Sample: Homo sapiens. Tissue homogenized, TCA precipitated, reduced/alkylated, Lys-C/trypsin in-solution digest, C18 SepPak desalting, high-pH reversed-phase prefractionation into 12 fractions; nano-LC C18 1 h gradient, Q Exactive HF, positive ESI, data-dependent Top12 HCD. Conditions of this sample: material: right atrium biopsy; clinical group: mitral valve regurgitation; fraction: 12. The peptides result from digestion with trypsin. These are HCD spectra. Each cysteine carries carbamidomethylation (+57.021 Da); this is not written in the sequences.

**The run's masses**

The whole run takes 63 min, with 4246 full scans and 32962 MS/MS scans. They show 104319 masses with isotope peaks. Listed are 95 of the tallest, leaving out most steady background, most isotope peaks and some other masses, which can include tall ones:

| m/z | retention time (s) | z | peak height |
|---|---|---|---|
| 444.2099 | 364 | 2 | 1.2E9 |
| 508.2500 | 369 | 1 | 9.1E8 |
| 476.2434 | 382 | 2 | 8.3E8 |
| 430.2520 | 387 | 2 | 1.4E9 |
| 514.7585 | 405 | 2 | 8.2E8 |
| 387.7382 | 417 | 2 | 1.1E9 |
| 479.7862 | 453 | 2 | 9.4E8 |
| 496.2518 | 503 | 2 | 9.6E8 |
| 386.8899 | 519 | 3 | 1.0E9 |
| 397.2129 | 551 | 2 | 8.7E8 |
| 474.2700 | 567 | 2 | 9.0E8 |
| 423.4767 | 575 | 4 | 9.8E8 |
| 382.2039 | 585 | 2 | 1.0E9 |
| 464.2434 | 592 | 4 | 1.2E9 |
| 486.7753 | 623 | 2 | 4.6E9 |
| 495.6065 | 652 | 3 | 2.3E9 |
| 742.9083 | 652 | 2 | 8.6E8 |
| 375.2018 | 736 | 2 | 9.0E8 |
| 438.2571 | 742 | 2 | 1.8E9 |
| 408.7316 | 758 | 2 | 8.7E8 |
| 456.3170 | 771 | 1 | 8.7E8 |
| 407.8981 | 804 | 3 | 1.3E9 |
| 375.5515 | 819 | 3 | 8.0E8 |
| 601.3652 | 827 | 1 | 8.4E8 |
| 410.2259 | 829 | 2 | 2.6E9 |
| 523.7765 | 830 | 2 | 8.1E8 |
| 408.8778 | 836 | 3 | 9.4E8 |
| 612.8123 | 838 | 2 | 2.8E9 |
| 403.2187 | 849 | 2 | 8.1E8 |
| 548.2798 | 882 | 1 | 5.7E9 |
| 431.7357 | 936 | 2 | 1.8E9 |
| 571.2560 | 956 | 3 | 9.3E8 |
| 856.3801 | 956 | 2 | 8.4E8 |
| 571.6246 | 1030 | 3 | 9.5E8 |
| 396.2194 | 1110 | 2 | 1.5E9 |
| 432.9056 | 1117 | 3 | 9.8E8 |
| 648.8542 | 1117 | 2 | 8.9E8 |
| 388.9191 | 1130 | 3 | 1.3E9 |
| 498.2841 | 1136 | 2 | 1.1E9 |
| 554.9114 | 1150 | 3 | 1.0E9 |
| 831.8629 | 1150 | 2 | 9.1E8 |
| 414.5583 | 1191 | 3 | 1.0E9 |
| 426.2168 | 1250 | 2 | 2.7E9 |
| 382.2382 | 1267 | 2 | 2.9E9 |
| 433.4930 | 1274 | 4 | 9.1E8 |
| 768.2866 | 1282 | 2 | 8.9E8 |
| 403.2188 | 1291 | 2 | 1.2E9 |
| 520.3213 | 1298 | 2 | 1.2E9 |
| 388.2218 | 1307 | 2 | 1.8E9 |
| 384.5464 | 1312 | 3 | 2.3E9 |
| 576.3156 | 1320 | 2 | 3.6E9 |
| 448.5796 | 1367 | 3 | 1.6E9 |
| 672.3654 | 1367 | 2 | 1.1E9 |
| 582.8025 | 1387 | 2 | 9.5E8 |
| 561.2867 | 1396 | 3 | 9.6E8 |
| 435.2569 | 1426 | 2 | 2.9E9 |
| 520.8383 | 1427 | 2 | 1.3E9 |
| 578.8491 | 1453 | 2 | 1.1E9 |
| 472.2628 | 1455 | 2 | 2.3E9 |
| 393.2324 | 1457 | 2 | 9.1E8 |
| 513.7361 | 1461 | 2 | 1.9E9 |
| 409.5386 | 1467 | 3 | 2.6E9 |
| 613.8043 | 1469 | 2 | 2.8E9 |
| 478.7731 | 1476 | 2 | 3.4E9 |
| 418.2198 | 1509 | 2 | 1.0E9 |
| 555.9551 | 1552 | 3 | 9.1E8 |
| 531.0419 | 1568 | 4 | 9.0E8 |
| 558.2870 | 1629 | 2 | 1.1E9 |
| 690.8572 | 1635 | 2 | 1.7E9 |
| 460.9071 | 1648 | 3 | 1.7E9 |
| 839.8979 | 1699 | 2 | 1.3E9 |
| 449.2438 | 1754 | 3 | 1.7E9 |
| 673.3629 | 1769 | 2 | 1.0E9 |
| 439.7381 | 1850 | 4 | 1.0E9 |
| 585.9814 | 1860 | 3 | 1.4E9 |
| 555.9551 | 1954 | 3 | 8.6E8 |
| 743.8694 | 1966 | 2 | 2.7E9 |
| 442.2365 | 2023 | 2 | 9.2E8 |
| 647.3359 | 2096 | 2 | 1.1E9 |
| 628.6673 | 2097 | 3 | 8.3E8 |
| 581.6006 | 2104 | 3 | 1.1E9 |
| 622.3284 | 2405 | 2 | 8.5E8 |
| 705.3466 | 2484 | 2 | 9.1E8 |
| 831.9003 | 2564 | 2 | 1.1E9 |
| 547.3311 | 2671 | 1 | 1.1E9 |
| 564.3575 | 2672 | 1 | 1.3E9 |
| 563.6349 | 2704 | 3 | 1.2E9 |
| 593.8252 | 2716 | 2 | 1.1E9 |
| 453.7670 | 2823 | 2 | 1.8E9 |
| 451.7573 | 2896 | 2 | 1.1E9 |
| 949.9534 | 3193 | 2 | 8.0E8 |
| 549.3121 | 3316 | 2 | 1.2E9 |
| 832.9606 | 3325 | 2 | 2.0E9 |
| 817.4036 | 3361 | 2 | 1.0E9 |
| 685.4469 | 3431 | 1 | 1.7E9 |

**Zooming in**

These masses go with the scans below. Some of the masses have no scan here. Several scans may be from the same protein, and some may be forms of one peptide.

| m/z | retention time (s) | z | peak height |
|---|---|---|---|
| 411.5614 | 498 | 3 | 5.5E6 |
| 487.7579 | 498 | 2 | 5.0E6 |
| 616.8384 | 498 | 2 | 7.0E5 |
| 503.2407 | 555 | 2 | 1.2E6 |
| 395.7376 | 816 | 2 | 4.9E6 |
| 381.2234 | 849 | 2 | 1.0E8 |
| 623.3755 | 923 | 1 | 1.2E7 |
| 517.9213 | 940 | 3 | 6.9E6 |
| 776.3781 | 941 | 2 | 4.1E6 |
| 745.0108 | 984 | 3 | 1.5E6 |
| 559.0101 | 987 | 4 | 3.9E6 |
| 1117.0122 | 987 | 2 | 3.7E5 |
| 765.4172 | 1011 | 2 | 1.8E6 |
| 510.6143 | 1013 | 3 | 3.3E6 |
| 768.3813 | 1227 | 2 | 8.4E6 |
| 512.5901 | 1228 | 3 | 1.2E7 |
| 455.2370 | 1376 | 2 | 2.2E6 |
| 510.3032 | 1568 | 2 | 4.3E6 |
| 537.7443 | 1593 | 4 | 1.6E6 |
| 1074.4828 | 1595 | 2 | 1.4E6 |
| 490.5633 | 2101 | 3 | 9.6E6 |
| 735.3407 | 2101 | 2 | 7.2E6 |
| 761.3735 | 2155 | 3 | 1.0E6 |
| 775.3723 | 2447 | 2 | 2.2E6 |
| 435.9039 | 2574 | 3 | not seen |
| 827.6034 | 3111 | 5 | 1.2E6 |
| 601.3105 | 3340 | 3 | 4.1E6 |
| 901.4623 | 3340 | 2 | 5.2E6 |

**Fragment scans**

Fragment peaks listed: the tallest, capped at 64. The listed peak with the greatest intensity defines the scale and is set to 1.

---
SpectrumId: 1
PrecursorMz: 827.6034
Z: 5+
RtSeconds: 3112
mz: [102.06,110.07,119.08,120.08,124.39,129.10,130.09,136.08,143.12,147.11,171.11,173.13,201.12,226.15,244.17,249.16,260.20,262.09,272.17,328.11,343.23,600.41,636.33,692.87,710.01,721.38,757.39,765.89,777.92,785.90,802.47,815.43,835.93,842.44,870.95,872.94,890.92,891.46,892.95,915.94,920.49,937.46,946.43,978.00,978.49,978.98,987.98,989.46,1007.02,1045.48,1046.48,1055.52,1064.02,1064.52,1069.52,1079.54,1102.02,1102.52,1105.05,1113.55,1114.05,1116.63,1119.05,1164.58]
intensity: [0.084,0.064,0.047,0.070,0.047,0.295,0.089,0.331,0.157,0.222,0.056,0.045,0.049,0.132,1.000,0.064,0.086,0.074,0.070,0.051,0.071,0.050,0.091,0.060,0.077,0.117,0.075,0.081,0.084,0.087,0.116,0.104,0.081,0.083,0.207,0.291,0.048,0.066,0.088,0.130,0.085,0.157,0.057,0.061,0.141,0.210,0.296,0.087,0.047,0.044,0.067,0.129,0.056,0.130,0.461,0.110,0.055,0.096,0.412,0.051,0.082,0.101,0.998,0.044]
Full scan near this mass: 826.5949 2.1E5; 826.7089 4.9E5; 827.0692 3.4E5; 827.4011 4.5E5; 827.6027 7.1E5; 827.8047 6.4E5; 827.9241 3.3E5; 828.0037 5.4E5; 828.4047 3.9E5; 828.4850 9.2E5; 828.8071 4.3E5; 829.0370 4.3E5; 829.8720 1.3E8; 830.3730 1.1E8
Candidates:
- GLPDDHAGPIRVVNIEGVDSNM[Oxidation]CCGTHVSNLSDLQVIK picked at isotope +1, good, 90%
Interpreted peaks:
- Imm-E, 102.06
- Imm-H, 110.07
- y1-H2O, 129.10
- y1-NH3, 130.09
- a2, 143.12
- y1, 147.11
- b2, 171.11
- y4^2+, 244.17
- y2, 260.20
- int PDD, 328.11
- y5, 600.41
- b14^2+, 721.38
- b15^2+, 777.92
- y7, 802.47
- y15^2+, 835.93
- b16^2+, 842.44
- b17^2+, 870.95
- y16^2+, 915.94
- b18^2+, 920.49
- b19^2+, 978.00
- y17^2+, 989.46
- y18^2+, 1046.48
- y10, 1116.63

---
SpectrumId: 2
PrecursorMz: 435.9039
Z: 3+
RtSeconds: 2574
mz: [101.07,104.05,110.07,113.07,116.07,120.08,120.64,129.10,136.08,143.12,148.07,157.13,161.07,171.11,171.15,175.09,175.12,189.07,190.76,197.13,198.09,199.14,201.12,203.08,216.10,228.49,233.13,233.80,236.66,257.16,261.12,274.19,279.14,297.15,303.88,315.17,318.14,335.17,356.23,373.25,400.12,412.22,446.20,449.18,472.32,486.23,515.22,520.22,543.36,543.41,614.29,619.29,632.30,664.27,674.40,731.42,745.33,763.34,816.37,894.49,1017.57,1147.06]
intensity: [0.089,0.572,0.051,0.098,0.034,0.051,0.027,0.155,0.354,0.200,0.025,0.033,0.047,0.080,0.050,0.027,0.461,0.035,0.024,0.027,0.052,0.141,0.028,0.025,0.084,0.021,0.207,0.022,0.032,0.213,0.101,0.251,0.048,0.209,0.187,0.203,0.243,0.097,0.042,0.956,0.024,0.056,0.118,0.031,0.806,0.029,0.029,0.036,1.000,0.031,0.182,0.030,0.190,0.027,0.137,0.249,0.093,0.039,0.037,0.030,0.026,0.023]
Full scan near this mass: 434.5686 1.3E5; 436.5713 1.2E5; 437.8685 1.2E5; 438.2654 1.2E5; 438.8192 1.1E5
Candidates:
- QSVPYGMAVVVR, firm, 99%
Interpreted peaks:
- a1, 101.07
- Imm-M, 104.05
- Imm-Y, 136.08
- int AV-CO, 143.12
- int GM-CO, 161.07
- int AV, 171.11
- int VV-CO, 171.15
- int MA-CO, 175.09
- y1, 175.12
- int GM, 189.07
- int VP, 197.13
- b2-H2O, 198.09
- int VV, 199.14
- int MA, 203.08
- b2, 216.10
- int PY-CO, 233.13
- y4^2+, 236.66
- y2-NH3, 257.16
- int PY, 261.12
- y2, 274.19
- b3-H2O, 297.15
- b3, 315.17
- int PYG, 318.14
- y3-NH3, 356.23
- y3, 373.25
- b4, 412.22
- int PYGM, 449.18
- y4, 472.32
- int PYGMA, 520.22
- y5, 543.36
- b6-H2O, 614.29
- int PYGMAV, 619.29
- b6, 632.30
- y6, 674.40
- y7, 731.42
- b7-H2O, 745.33
- b7, 763.34
- b8-H2O, 816.37
- y8, 894.49

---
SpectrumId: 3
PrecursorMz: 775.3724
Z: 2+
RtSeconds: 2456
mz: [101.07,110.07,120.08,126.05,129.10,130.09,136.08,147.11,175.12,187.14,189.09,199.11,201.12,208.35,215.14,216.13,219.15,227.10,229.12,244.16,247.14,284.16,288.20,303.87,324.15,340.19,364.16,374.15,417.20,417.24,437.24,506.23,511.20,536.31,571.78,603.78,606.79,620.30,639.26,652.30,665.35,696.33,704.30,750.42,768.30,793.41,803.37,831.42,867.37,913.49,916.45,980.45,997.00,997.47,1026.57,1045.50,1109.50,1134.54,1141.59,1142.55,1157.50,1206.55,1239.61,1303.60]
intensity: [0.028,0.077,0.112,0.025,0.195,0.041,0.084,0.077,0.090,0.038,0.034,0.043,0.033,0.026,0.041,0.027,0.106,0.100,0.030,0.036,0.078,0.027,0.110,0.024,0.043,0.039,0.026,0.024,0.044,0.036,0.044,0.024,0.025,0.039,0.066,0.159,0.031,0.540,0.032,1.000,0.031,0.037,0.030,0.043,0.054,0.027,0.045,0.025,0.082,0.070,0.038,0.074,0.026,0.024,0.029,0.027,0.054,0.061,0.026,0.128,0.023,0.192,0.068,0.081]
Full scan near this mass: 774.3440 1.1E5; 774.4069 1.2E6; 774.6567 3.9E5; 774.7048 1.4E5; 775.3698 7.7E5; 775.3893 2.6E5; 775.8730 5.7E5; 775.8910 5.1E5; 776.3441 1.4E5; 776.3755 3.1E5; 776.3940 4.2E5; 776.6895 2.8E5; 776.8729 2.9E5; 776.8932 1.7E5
Candidates:
- VFPPEIVEQM[Oxidation]GCK, firm, 99%
Interpreted peaks:
- Imm-Q, 101.07
- Imm-F, 120.08
- y1-H2O, 129.10
- y1-NH3, 130.09
- y1, 147.11
- int PE-CO, 199.11
- int VE-CO, 201.12
- a2, 219.15
- int PE, 227.10
- int VE, 229.12
- b2, 247.14
- int PPE, 324.15
- int PEI, 340.19
- y3, 364.16
- int PPEI, 437.24
- y4, 511.20
- int PPEIV, 536.31
- y10-CH4SO^2+, 571.78
- y10^2+, 603.78
- y11-CH4SO^2+, 620.30
- y5, 639.26
- y11^2+, 652.30
- int PPEIVE, 665.35
- y6-CH4SO, 704.30
- y6, 768.30
- y7-CH4SO, 803.37
- y7, 867.37
- y8-CH4SO, 916.45
- y8, 980.45
- y9-CH4SO, 1045.50
- y9, 1109.50
- y10-CH4SO, 1142.55
- y10, 1206.55
- y11-CH4SO, 1239.61
- y11, 1303.60
Apparently also in the isolation window: YRADTLGELDLER (2+), giving y1 175.12, y3 417.24, b4 506.23, y7 831.42, b10 1134.54

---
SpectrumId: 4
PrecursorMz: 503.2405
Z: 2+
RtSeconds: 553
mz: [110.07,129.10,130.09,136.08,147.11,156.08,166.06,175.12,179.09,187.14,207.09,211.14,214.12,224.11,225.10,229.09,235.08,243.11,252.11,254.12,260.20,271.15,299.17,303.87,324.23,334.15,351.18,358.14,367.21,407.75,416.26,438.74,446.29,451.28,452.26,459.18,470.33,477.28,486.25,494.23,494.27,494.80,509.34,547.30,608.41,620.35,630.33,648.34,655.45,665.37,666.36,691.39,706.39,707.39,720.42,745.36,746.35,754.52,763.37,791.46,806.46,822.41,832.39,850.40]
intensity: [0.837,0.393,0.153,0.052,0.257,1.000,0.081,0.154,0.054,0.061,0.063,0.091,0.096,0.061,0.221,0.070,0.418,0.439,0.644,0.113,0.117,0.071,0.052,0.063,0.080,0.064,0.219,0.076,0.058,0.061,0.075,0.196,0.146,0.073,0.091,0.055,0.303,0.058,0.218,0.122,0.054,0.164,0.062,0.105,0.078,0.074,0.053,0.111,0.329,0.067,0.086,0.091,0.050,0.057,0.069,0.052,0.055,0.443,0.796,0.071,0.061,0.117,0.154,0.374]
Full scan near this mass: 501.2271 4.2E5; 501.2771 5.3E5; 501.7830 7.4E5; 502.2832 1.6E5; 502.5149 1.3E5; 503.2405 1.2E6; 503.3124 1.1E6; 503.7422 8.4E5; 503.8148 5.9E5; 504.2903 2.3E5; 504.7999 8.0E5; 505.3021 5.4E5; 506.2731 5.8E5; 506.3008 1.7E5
Candidates:
- NRLYTN[Deamidated]SH, firm, 99%
Interpreted peaks:
- Imm-H, 110.07
- Imm-Y, 136.08
- y1, 156.08
- y2-H2O, 225.10
- y2, 243.11
- b2-NH3, 254.12
- b2, 271.15
- y3, 358.14
- b3-NH3, 367.21
- y4, 459.18
- prec-H2O^2+, 494.23
- b4, 547.30
- a5, 620.35
- b5-H2O, 630.33
- b5, 648.34
- b6-H2O, 745.36
- b6-NH3, 746.35
- b6, 763.37
- a7, 822.41
- b7-H2O, 832.39
- b7, 850.40

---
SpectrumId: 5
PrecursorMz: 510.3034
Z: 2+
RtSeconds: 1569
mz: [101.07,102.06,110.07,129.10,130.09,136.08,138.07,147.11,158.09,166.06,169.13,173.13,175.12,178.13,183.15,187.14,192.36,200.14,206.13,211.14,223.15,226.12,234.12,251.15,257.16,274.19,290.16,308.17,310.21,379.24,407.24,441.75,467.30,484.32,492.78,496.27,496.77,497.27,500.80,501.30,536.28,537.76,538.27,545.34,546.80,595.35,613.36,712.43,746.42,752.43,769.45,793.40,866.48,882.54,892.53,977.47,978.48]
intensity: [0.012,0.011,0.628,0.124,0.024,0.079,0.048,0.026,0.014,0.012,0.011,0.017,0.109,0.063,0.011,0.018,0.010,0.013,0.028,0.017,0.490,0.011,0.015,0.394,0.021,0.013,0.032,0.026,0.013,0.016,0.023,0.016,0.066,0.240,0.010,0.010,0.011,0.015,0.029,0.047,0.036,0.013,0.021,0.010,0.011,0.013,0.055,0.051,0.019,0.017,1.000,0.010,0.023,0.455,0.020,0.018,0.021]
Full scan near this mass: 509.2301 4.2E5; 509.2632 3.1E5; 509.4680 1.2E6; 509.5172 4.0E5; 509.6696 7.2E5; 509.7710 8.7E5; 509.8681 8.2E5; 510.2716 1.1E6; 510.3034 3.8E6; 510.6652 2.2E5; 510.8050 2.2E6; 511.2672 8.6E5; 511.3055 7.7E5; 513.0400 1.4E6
Candidates:
- HLGVEPLVR, firm, 99%
Interpreted peaks:
- Imm-E, 102.06
- Imm-H, 110.07
- y1-NH3, 158.09
- y1, 175.12
- int PL-CO, 183.15
- int PL, 211.14
- a2, 223.15
- b2, 251.15
- y2-NH3, 257.16
- y2, 274.19
- b3-H2O, 290.16
- b3, 308.17
- int PLV, 310.21
- a4, 379.24
- b4, 407.24
- y4-NH3, 467.30
- y4, 484.32
- prec-H2O^2+, 501.30
- b5, 536.28
- y5, 613.36
- y6, 712.43
- b7, 746.42
- y7-NH3, 752.43
- y7, 769.45
- y8, 882.54

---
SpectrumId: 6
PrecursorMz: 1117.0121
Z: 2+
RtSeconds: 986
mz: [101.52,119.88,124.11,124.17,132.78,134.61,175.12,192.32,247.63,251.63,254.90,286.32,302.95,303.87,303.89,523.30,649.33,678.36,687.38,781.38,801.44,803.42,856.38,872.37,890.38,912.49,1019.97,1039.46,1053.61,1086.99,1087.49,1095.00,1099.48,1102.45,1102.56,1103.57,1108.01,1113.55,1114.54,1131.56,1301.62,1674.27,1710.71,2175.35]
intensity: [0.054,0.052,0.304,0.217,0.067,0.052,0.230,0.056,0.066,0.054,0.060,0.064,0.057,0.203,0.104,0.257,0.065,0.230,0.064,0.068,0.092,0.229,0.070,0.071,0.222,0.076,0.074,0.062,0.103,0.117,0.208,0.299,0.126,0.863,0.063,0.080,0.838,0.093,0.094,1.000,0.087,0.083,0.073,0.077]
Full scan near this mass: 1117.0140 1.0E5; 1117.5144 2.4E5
Candidates:
- HGYGCTTLPDGHREEGKYR, good, 90%
Interpreted peaks:
- y1, 175.12
- y4, 523.30
- y6, 781.38
- b8-H2O, 872.37
- b8, 890.38
- y17^2+, 1019.97
- b10, 1102.45
- prec-H2O^2+, 1108.01
- y9-H2O, 1113.55
- y9-NH3, 1114.54
- y9, 1131.56
- b15, 1710.71

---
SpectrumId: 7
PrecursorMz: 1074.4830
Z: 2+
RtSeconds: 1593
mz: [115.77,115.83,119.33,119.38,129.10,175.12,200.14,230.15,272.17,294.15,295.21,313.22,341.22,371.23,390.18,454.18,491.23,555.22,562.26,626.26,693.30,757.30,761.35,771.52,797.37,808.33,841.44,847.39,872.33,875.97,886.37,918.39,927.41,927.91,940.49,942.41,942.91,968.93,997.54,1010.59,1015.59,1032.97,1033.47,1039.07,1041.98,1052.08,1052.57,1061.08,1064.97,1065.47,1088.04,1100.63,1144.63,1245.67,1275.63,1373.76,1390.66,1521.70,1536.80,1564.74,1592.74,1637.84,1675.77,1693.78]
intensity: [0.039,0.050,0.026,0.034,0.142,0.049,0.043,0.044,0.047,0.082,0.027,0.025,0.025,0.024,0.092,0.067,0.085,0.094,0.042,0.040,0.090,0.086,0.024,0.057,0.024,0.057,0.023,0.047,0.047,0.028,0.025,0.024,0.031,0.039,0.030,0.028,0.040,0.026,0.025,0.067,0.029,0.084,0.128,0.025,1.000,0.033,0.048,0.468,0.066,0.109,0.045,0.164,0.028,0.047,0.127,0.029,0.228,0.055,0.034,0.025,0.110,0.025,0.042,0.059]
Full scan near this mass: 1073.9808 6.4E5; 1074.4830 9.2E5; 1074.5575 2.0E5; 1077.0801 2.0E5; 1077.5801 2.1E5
Candidates:
- AKLAEQAERYDDMATCM[Oxidation]K picked at isotope +1, firm, 98%
Interpreted peaks:
- y1-H2O, 129.10
- b2, 200.14
- y2-CH4SO, 230.15
- y2, 294.15
- b3-H2O, 295.21
- b3, 313.22
- y3-CH4SO, 390.18
- y3, 454.18
- y4-CH4SO, 491.23
- y4, 555.22
- y5-CH4SO, 562.26
- y5, 626.26
- y6-CH4SO, 693.30
- y6, 757.30
- b13^2+, 761.35
- y7-CH4SO, 808.33
- b8, 841.44
- b15^2+, 847.39
- y7, 872.33
- b16^2+, 927.41
- b16^2+ iso1, 927.91
- b9, 997.54
- prec-CH4SO^2+, 1041.98
- prec-H2O^2+, 1064.97
- prec-NH3^2+, 1065.47
- b11, 1275.63
- b12, 1390.66
- b13, 1521.70
- a14, 1564.74
- b14, 1592.74
- b15-H2O, 1675.77
- b15, 1693.78

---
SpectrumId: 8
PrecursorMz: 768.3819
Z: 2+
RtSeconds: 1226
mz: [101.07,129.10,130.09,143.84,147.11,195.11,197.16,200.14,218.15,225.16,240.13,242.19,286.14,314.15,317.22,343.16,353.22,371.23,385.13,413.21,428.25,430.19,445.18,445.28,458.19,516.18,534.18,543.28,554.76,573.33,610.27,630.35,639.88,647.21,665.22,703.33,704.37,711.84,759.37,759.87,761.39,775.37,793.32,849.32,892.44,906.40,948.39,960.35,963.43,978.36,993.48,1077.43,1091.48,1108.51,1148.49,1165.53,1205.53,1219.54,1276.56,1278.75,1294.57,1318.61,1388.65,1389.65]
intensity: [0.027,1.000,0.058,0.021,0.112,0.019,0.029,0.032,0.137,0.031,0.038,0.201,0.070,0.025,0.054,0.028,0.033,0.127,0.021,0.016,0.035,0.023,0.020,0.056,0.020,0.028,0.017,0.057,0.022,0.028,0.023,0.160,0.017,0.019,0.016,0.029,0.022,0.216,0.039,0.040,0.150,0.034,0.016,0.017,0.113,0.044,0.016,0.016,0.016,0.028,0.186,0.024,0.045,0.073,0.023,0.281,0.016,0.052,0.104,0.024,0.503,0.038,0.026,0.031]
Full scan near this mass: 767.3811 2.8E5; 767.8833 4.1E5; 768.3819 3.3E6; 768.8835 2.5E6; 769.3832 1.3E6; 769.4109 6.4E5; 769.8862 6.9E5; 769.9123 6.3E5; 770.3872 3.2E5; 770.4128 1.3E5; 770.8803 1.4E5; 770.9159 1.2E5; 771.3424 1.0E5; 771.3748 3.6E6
Candidates:
- LKEGDTMMGQQVAK, firm, 99%
Interpreted peaks:
- Imm-Q, 101.07
- y1-H2O, 129.10
- y1-NH3, 130.09
- y1, 147.11
- y2-H2O, 200.14
- y2, 218.15
- b2-NH3, 225.16
- b2, 242.19
- int GQQ, 314.15
- y3, 317.22
- b3-H2O, 353.22
- b3, 371.23
- int GQQV, 413.21
- b4, 428.25
- int KEGD, 430.19
- int MGQQ, 445.18
- y4, 445.28
- b5, 543.28
- y10^2+, 554.76
- y5, 573.33
- b11^2+, 610.27
- y6, 630.35
- y13-NH3^2+, 703.33
- y13^2+, 711.84
- prec-H2O^2+, 759.37
- prec-NH3^2+, 759.87
- y7, 761.39
- b7, 775.37
- y8, 892.44
- b8, 906.40
- b9, 963.43
- y9, 993.48
- b10, 1091.48
- y10, 1108.51
- y11, 1165.53
- b11, 1219.54
- y12-H2O, 1276.56
- y12, 1294.57
- b12, 1318.61
- b13, 1389.65

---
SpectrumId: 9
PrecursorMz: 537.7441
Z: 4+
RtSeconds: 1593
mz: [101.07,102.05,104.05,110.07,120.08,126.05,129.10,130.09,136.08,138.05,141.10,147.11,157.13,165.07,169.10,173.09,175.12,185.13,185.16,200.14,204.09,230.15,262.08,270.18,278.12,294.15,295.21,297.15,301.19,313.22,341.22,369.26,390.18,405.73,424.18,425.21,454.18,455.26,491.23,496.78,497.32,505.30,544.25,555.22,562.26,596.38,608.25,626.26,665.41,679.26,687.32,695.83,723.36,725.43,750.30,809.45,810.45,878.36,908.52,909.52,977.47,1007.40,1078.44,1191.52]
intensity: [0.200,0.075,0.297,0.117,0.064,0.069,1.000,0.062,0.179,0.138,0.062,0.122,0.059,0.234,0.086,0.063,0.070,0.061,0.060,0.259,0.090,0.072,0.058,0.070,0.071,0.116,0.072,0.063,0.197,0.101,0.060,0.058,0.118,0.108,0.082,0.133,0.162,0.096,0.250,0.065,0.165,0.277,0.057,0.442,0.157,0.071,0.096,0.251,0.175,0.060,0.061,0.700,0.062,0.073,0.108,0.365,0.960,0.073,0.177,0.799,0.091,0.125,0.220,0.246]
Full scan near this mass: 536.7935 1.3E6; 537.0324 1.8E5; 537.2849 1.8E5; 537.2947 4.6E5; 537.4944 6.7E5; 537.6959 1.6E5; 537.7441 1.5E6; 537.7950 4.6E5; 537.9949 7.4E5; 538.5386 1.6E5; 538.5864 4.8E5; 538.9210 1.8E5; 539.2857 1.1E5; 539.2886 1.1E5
Candidates:
- AKLAEQAERYDDMATCM[Oxidation]K picked at isotope +1, good, 90%
Interpreted peaks:
- Imm-Q, 101.07
- Imm-E, 102.05
- Imm-M, 104.05
- y1-H2O, 129.10
- y1-NH3, 130.09
- Imm-Y, 136.08
- y1, 147.11
- b2, 200.14
- y2-CH4SO, 230.15
- y4^2+, 278.12
- y2, 294.15
- b3-H2O, 295.21
- b3, 313.22
- y3-CH4SO, 390.18
- y3, 454.18
- y4-CH4SO, 491.23
- y4, 555.22
- y5-CH4SO, 562.26
- y5-H2O, 608.25
- y5, 626.26
- b12-NH3^2+, 687.32
- b12^2+, 695.83

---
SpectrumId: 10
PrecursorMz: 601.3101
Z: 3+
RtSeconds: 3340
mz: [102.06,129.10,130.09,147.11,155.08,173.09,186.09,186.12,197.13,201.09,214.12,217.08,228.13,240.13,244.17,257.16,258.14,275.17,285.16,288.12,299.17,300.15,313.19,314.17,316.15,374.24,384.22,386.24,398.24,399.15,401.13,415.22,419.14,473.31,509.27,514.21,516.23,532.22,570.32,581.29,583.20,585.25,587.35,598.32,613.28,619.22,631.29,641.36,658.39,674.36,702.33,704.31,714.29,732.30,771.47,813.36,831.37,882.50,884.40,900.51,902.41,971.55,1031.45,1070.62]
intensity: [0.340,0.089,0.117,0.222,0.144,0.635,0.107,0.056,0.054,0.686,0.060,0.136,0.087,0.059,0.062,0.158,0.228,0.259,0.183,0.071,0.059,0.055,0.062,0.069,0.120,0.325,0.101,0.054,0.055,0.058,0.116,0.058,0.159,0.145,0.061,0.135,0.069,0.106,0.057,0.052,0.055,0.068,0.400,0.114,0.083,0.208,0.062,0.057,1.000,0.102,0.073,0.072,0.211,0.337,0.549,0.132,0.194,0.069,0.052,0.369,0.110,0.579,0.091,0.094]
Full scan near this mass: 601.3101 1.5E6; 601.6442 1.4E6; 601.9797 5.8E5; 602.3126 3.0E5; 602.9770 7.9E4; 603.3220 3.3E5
Candidates:
- AESESDLVAEIANVVQK, firm, 99%
Interpreted peaks:
- Imm-E, 102.06
- y1-H2O, 129.10
- y1-NH3, 130.09
- y1, 147.11
- a2, 173.09
- int AN, 186.09
- int NV-CO, 186.12
- b2, 201.09
- int NV, 214.12
- int ES, 217.08
- int VQ, 228.13
- y2-H2O, 257.16
- y2-NH3, 258.14
- y2, 275.17
- int ANV, 285.16
- b3, 288.12
- int IAN, 299.17
- int VAE, 300.15
- int NVV, 313.19
- int AEI, 314.17
- int SDL, 316.15
- y3, 374.24
- int ANVV, 384.22
- y7^2+, 386.24
- int IANV, 398.24
- b4-H2O, 399.15
- int SDLV, 415.22
- int SESD, 419.14
- y4, 473.31
- y5-NH3, 570.32
- y5, 587.35
- b6, 619.22
- y6-NH3, 641.36
- y6, 658.39
- a7, 704.31
- b7-H2O, 714.29
- b7, 732.30
- y7, 771.47
- b8-H2O, 813.36
- b8, 831.37
- y8-H2O, 882.50
- b9-H2O, 884.40
- y8, 900.51
- b9, 902.41
- y9, 971.55
- b10, 1031.45
- y10, 1070.62

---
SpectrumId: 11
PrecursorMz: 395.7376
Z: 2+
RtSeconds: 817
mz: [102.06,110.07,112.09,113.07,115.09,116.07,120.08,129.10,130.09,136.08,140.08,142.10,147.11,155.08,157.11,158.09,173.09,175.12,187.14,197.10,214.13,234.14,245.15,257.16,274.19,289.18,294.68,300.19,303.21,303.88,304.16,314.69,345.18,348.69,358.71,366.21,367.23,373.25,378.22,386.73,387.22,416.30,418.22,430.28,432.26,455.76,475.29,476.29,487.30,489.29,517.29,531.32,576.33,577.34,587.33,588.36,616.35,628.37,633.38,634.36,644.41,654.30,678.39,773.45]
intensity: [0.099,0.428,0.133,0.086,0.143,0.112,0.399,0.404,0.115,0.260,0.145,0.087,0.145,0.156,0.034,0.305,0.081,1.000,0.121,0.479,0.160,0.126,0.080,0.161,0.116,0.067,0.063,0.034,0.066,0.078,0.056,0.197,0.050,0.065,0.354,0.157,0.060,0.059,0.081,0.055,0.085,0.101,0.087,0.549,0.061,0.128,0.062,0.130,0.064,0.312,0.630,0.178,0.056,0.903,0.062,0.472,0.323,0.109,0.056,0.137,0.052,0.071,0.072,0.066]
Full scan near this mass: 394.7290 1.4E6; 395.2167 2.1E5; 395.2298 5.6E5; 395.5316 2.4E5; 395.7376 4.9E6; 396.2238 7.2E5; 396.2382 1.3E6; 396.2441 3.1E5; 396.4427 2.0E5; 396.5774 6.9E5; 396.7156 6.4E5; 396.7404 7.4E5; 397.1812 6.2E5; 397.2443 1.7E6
Candidates:
- GRFGVVR, firm, 99%
Interpreted peaks:
- Imm-R-NH3, 112.09
- Imm-F, 120.08
- y1-H2O, 157.11
- y1-NH3, 158.09
- y1, 175.12
- b2-NH3, 197.10
- b2, 214.13
- y2-NH3, 257.16
- y2, 274.19
- y5^2+, 289.18
- int FGV, 304.16
- y6-NH3^2+, 358.71
- y6^2+, 367.23
- y3, 373.25
- prec-H2O^2+, 386.73
- prec-NH3^2+, 387.22
- b4, 418.22
- y4, 430.28
- a5, 489.29
- b5, 517.29
- y5, 577.34
- a6, 588.36
- b6, 616.35

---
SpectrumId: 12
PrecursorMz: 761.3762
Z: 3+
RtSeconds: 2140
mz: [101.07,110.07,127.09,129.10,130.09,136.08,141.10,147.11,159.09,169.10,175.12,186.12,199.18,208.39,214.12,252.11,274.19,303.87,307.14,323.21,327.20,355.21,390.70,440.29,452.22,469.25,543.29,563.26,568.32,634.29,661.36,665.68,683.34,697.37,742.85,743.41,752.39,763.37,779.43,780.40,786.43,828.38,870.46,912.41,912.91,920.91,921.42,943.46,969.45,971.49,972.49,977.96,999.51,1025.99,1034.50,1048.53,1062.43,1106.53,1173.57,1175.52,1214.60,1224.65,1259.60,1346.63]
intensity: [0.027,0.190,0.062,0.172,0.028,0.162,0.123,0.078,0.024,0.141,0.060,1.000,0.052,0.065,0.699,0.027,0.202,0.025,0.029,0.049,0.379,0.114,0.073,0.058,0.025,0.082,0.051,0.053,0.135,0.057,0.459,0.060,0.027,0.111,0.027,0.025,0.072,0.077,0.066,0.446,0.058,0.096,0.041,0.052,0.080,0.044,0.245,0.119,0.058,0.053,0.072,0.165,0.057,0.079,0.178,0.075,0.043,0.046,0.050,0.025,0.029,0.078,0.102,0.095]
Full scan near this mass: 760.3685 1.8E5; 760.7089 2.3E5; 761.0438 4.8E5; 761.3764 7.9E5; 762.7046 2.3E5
Candidates: none found
A peptide near this m/z would explain some peaks: NVIIWGNHSSTQYPDVNHAK (3+), giving y1 147.11, b2 214.12, b3 327.20, y3 355.21, b4 440.29, y4 469.25, y5 568.32, y6 683.34, y7 780.40, y8 943.46, y11 1259.60, y12 1346.63

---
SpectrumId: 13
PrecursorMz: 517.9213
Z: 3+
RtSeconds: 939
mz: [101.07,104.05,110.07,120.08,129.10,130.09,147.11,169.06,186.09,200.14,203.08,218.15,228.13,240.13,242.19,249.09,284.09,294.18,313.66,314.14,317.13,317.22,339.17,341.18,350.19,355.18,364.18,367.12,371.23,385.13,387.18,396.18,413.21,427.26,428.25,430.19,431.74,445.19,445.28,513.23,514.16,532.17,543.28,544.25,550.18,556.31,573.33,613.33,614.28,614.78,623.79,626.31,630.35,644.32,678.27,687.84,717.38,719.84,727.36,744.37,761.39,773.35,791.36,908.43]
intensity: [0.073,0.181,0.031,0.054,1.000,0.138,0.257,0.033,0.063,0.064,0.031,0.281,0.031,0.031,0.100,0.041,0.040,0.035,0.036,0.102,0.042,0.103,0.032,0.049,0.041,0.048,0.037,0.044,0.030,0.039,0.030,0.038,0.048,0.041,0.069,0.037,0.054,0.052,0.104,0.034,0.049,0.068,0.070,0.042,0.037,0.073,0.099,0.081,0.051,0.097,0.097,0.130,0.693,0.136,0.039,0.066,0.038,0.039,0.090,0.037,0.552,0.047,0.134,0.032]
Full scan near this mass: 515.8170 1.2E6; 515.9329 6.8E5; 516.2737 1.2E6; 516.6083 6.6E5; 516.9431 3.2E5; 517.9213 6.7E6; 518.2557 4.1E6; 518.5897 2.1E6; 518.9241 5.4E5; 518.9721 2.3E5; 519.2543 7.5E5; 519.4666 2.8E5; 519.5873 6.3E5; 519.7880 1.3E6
Compared with scan 8, this peptide measures about 15.99 Da heavier. Shared peaks include scan 8's b5, y1, y2, y3, y4, y5, y6 and y7. Shifted by that mass, divided by the ion's charge: scan 8's b7 to 791.36, y8 to 908.43, y13^2+ to 719.84.
Candidates:
- LKEGDTM[Oxidation]MGQQVAK, firm, 99%
Interpreted peaks:
- Imm-Q, 101.07
- Imm-M, 104.05
- y1-H2O, 129.10
- y1-NH3, 130.09
- y1, 147.11
- int GQ, 186.09
- y2-H2O, 200.14
- y2, 218.15
- int QV, 228.13
- b2, 242.19
- int TM[Oxidation], 249.09
- b6-H2O^2+, 313.66
- int GQQ, 314.14
- int MGQ, 317.13
- y3, 317.22
- b3, 371.23
- b7-H2O^2+, 387.18
- b7^2+, 396.18
- int GQQV, 413.21
- y4-H2O, 427.26
- b4, 428.25
- int KEGD, 430.19
- int MGQQ, 445.19
- y4, 445.28
- b5, 543.28
- y5-NH3, 556.31
- y5, 573.33
- y6-NH3, 613.33
- b6-H2O, 626.31
- y6, 630.35
- b6, 644.32
- y13-CH4SO^2+, 687.84
- y13^2+, 719.84
- b7-CH4SO, 727.36
- y7-NH3, 744.37
- y7, 761.39
- b7-H2O, 773.35
- b7, 791.36
- y8, 908.43

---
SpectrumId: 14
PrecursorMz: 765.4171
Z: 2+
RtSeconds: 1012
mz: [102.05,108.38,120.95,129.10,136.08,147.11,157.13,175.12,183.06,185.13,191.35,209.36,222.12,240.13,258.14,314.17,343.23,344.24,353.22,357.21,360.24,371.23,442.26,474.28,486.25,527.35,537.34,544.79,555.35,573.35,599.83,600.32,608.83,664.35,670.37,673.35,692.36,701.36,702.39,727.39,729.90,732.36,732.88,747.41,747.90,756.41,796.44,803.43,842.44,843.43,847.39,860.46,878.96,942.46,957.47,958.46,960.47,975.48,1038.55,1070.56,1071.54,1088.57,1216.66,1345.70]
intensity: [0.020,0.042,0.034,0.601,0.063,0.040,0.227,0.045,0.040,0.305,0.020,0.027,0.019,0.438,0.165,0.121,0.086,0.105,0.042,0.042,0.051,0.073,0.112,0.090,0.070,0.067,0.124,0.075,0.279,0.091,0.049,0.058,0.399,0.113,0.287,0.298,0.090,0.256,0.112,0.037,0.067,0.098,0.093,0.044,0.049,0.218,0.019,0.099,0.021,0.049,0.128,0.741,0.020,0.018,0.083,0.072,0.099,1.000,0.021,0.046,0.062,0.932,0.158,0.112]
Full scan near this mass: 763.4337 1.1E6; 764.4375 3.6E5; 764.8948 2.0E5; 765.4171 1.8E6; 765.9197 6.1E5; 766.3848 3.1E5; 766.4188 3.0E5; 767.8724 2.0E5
Candidates:
- ALEKLDGTEVNGRK, firm, 99%
Interpreted peaks:
- Imm-E, 102.05
- y1-H2O, 129.10
- y1, 147.11
- a2, 157.13
- b2, 185.13
- int EK-H2O, 240.13
- int EK, 258.14
- b3, 314.17
- int LEK-H2O, 353.22
- int KLD, 357.21
- y3, 360.24
- int LEK, 371.23
- b4, 442.26
- y4, 474.28
- int EKLD, 486.25
- a5, 527.35
- b5-H2O, 537.34
- y10^2+, 544.79
- b5, 555.35
- y5, 573.35
- y11-H2O^2+, 599.83
- y11-NH3^2+, 600.32
- y11^2+, 608.83
- y12-H2O^2+, 664.35
- b6, 670.37
- y12^2+, 673.35
- b13^2+, 692.36
- y6, 702.39
- b7, 727.39
- y13^2+, 729.90
- prec-H2O^2+, 756.41
- y7, 803.43
- y8-H2O, 842.44
- y8-NH3, 843.43
- y8, 860.46
- y9-NH3, 958.46
- y9, 975.48
- b10-H2O, 1038.55
- y10-H2O, 1070.56
- y10-NH3, 1071.54
- y10, 1088.57
- y11, 1216.66
- y12, 1345.70

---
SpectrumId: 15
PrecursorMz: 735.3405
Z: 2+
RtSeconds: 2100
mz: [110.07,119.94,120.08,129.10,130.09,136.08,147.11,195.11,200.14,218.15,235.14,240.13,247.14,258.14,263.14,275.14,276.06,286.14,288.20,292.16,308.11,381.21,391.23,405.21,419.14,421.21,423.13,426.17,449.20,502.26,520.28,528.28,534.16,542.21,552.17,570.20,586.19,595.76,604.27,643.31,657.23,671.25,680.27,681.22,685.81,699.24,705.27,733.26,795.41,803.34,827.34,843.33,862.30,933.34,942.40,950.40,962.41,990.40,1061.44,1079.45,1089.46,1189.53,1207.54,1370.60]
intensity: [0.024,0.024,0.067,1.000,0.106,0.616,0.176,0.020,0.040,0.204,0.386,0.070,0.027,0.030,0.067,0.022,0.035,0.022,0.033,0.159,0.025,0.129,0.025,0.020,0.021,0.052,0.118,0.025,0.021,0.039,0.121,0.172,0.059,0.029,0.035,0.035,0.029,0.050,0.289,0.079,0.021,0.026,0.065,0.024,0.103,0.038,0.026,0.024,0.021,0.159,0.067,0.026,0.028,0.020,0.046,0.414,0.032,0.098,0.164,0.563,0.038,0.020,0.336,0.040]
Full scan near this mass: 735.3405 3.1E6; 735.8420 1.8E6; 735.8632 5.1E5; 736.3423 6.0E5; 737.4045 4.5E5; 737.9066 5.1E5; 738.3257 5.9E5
Candidates:
- VYKEFCDFYAK, firm, 99%
Interpreted peaks:
- Imm-F, 120.08
- y1-H2O, 129.10
- y1-NH3, 130.09
- Imm-Y, 136.08
- y1, 147.11
- y2-H2O, 200.14
- y2, 218.15
- a2, 235.14
- int KE-H2O, 240.13
- int KE, 258.14
- b2, 263.14
- int CD, 276.06
- int YK, 292.16
- int FC, 308.11
- y3, 381.21
- b3, 391.23
- int KEF, 405.21
- int YKE, 421.21
- int FCD, 423.13
- int DFY, 426.17
- b4-H2O, 502.26
- b4, 520.28
- y4, 528.28
- int EFCD, 552.17
- int FCDF, 570.20
- int CDFY, 586.19
- y9-NH3^2+, 595.76
- y9^2+, 604.27
- y5, 643.31
- y10^2+, 685.81
- y6, 803.34
- b7, 942.40
- y7, 950.40
- y8-H2O, 1061.44
- y8, 1079.45
- b8, 1089.46
- y9-H2O, 1189.53
- y9, 1207.54
- y10, 1370.60

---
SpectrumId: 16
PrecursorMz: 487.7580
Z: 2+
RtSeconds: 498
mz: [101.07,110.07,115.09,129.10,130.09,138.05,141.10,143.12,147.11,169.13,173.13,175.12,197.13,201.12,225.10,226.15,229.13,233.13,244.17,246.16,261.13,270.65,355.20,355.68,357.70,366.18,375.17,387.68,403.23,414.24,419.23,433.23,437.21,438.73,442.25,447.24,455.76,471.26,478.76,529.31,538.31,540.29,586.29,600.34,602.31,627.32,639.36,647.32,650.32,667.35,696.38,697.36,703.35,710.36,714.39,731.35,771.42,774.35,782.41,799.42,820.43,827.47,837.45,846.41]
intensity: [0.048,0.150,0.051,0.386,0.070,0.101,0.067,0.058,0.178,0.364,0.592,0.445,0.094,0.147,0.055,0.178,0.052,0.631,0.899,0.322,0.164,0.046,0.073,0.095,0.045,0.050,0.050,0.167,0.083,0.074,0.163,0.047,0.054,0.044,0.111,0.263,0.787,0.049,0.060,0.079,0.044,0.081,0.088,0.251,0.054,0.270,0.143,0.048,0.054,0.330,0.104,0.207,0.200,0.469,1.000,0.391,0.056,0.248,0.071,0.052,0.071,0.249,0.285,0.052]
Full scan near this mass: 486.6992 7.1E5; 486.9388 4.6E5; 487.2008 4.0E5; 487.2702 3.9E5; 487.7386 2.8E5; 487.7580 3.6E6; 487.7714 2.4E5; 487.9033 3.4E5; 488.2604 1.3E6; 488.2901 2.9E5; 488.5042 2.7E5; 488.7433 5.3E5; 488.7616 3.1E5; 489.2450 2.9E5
Candidates:
- M[Oxidation]LNAREPK, firm, 99%
Interpreted peaks:
- y1-H2O, 129.10
- y1-NH3, 130.09
- y1, 147.11
- b2-CH4SO, 197.13
- y2-H2O, 226.15
- a2, 233.13
- y2, 244.17
- b2, 261.13
- y3-H2O, 355.20
- y6^2+, 357.70
- b6^2+, 366.18
- b3, 375.17
- y7^2+, 414.24
- prec-CH4SO^2+, 455.76
- y4, 529.31
- b5-CH4SO, 538.31
- y5, 600.34
- b5, 602.31
- b6-CH4SO, 667.35
- y6-H2O, 696.38
- y6-NH3, 697.36
- a6, 703.35
- y6, 714.39
- b6, 731.35
- y7, 827.47

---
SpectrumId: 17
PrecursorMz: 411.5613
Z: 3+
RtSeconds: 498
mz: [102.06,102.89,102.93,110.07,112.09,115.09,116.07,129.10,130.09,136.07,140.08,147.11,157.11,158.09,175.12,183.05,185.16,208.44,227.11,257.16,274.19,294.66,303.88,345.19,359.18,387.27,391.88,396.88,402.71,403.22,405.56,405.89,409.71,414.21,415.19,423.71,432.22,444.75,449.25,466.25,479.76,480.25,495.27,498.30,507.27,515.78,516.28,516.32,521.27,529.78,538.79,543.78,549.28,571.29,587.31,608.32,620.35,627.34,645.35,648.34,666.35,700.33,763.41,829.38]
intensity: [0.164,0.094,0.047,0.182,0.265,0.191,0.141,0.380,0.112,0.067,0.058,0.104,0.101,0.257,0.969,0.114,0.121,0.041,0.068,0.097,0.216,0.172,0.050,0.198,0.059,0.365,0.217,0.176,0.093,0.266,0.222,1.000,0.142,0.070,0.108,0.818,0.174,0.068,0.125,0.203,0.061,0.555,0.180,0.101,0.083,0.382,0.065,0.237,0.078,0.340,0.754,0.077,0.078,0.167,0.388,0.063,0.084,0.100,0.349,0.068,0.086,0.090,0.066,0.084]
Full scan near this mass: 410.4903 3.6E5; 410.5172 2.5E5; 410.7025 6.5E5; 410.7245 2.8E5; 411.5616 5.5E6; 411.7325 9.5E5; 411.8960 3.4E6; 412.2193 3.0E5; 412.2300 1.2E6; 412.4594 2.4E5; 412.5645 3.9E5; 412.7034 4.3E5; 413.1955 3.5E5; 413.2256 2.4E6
Candidates:
- RSTSREELVR, firm, 99%
Interpreted peaks:
- Imm-E, 102.06
- Imm-R-NH3, 112.09
- y1-H2O, 157.11
- y1-NH3, 158.09
- y1, 175.12
- b2-NH3, 227.11
- y2-NH3, 257.16
- y2, 274.19
- b5^2+, 294.66
- b3, 345.19
- b6^2+, 359.18
- y3, 387.27
- prec-H2O^3+, 405.56
- prec-NH3^3+, 405.89
- b4-H2O, 414.21
- b4-NH3, 415.19
- b7^2+, 423.71
- b4, 432.22
- y7^2+, 444.75
- b8^2+, 480.25
- y8^2+, 495.27
- y4-H2O, 498.30
- b9-NH3^2+, 521.27
- b9^2+, 529.78
- y9^2+, 538.79
- b5-NH3, 571.29
- y5-H2O, 627.34
- y5, 645.35
- b6-NH3, 700.33
- b7-NH3, 829.38

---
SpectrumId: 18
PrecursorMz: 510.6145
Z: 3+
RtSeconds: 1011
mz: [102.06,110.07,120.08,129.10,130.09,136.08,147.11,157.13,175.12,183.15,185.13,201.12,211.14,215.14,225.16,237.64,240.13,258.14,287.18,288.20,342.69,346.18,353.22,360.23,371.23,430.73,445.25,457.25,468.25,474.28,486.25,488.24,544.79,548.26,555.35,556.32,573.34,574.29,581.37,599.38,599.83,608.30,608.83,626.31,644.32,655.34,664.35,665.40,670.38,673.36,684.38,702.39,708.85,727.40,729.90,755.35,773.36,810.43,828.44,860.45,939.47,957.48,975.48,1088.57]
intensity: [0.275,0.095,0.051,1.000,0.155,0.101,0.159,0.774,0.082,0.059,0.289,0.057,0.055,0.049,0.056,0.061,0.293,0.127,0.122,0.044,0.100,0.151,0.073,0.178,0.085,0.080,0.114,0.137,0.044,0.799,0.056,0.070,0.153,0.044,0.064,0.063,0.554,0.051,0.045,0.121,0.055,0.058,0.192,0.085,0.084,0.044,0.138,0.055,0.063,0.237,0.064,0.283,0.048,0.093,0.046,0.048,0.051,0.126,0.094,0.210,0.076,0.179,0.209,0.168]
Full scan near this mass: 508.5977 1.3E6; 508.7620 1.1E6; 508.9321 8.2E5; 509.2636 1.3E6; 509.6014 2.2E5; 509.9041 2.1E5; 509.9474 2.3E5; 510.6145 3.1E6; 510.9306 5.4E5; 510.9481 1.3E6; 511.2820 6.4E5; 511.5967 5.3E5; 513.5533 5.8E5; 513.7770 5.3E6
Same neutral mass as scan 14, in a different charge state and at about the same time. Shared peaks include scan 14's y6, y8, y9, y10, y10^2+, y11^2+, y12^2+ and y13^2+.
Candidates:
- ALEKLDGTEVNGRK, firm, 99%
Interpreted peaks:
- Imm-E, 102.06
- y1-H2O, 129.10
- y1-NH3, 130.09
- y1, 147.11
- a2, 157.13
- b2, 185.13
- y4^2+, 237.64
- int EK-H2O, 240.13
- int EK, 258.14
- y5^2+, 287.18
- y6-H2O^2+, 342.69
- int LEK-H2O, 353.22
- y3, 360.23
- int LEK, 371.23
- y8^2+, 430.73
- y4-NH3, 457.25
- y4, 474.28
- int EKLD, 486.25
- y9^2+, 488.24
- y10^2+, 544.79
- b5, 555.35
- y5-NH3, 556.32
- y5, 573.34
- y11-H2O^2+, 599.83
- y11^2+, 608.83
- y12-H2O^2+, 664.35
- b6, 670.38
- y12^2+, 673.36
- y6-H2O, 684.38
- y6, 702.39
- b7, 727.40
- y13^2+, 729.90
- b8-H2O, 810.43
- b8, 828.44
- y8, 860.45
- b9-H2O, 939.47
- b9, 957.48
- y9, 975.48
- y10, 1088.57

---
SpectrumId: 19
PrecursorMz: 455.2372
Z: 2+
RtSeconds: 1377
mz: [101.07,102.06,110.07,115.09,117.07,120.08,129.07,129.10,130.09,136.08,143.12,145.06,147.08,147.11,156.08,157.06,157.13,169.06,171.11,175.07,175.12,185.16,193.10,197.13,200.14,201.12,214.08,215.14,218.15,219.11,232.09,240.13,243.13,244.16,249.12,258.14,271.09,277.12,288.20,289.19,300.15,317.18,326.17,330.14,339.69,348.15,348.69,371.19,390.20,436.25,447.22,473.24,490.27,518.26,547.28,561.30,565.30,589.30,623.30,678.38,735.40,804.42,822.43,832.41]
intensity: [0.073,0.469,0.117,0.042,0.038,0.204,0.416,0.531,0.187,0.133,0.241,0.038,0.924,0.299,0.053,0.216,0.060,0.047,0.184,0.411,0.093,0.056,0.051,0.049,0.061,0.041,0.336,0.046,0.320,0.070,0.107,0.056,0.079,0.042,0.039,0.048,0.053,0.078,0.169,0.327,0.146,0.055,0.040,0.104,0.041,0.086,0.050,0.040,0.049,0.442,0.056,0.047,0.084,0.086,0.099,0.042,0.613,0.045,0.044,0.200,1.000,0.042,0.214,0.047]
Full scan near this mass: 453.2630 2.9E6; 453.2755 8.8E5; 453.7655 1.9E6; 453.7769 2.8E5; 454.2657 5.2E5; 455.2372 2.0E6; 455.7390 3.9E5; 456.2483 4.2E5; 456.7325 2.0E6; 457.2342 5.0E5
Candidates:
- SSGLEFAAK, firm, 99%
Interpreted peaks:
- Imm-E, 102.06
- int SG-CO, 117.07
- Imm-F, 120.08
- y1-H2O, 129.10
- y1-NH3, 130.09
- int GL-CO, 143.12
- int SG, 145.06
- a2, 147.08
- y1, 147.11
- b2-H2O, 157.06
- int GL, 171.11
- b2, 175.07
- y2-H2O, 200.14
- y2-NH3, 201.12
- b3-H2O, 214.08
- int LE-CO, 215.14
- y2, 218.15
- int FA, 219.11
- b3, 232.09
- int SGL-H2O, 240.13
- int LE, 243.13
- int EF-CO, 249.12
- int SGL, 258.14
- int EF, 277.12
- y3, 289.19
- int GLE, 300.15
- int EFA-H2O, 330.14
- y6^2+, 339.69
- int EFA, 348.15
- int LEF, 390.20
- y4, 436.25
- int GLEF, 447.22
- y5-H2O, 547.28
- y5, 565.30
- y6, 678.38
- y7, 735.40
- y8-H2O, 804.42
- y8, 822.43

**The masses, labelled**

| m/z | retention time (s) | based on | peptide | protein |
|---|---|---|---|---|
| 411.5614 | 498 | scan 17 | RSTSREELVR | SPEG |
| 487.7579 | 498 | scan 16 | M[Oxidation]LNAREPK | NSF |
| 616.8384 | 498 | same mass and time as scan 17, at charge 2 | RSTSREELVR | SPEG |
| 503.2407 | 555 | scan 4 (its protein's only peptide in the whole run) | NRLYTN[Deamidated]SH | EEF1E1 (rests on one peptide) |
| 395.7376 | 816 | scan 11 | GRFGVVR | SPEG |
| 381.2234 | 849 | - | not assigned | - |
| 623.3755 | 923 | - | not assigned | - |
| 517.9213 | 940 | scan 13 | LKEGDTM[Oxidation]MGQQVAK | PTGR1 |
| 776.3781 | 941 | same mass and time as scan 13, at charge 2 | LKEGDTM[Oxidation]MGQQVAK | PTGR1 |
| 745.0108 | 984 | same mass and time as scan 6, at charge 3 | HGYGCTTLPDGHREEGKYR | JPH2 |
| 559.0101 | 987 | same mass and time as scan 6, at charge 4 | HGYGCTTLPDGHREEGKYR | JPH2 |
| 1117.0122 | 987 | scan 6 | HGYGCTTLPDGHREEGKYR | JPH2 |
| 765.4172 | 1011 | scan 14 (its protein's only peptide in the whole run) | ALEKLDGTEVNGRK | SRSF4 (rests on one peptide) |
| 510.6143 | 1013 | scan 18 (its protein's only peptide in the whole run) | ALEKLDGTEVNGRK | SRSF4 (rests on one peptide) |
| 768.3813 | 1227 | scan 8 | LKEGDTMMGQQVAK | PTGR1 |
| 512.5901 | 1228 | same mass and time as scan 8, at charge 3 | LKEGDTMMGQQVAK | PTGR1 |
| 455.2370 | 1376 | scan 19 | SSGLEFAAK | SPEG |
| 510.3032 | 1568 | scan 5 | HLGVEPLVR | SPEG |
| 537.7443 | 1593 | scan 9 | AKLAEQAERYDDMATCM[Oxidation]K picked at isotope +1 | YWHAQ |
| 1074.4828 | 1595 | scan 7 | AKLAEQAERYDDMATCM[Oxidation]K picked at isotope +1 | YWHAQ |
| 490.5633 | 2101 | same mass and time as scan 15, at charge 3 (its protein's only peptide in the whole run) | VYKEFCDFYAK | LIMS3 (or a close relative) (rests on one peptide) |
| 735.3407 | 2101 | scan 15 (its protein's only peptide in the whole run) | VYKEFCDFYAK | LIMS3 (or a close relative) (rests on one peptide) |
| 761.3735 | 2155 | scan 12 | not assigned | - |
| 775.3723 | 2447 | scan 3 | VFPPEIVEQM[Oxidation]GCK | NSF |
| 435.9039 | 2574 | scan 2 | QSVPYGMAVVVR | JPH2 |
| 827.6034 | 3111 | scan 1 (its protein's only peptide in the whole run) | GLPDDHAGPIRVVNIEGVDSNM[Oxidation]CCGTHVSNLSDLQVIK picked at isotope +1 | AARSD1 (rests on one peptide) |
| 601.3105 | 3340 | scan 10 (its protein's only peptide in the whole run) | AESESDLVAEIANVVQK | PAM (rests on one peptide) |
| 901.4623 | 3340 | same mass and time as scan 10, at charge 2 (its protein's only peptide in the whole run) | AESESDLVAEIANVVQK | PAM (rests on one peptide) |

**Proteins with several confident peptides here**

- Scans 2 and 6: 2 peptides of Junctophilin-2 (JPH2, Q9BR39). These scans cover residues 145-156 and 324-342 of its 696 residues.
- Scans 3 and 16: 2 peptides of Vesicle-fusing ATPase (NSF, P46459). These scans cover residues 239-251 and 276-283 of its 744 residues.
- Scans 5, 11, 17 and 19: 4 peptides of Striated muscle preferentially expressed protein kinase (SPEG, Q15772). These scans cover residues 224-232, 503-512, 1622-1630 and 2975-2981 of its 3267 residues.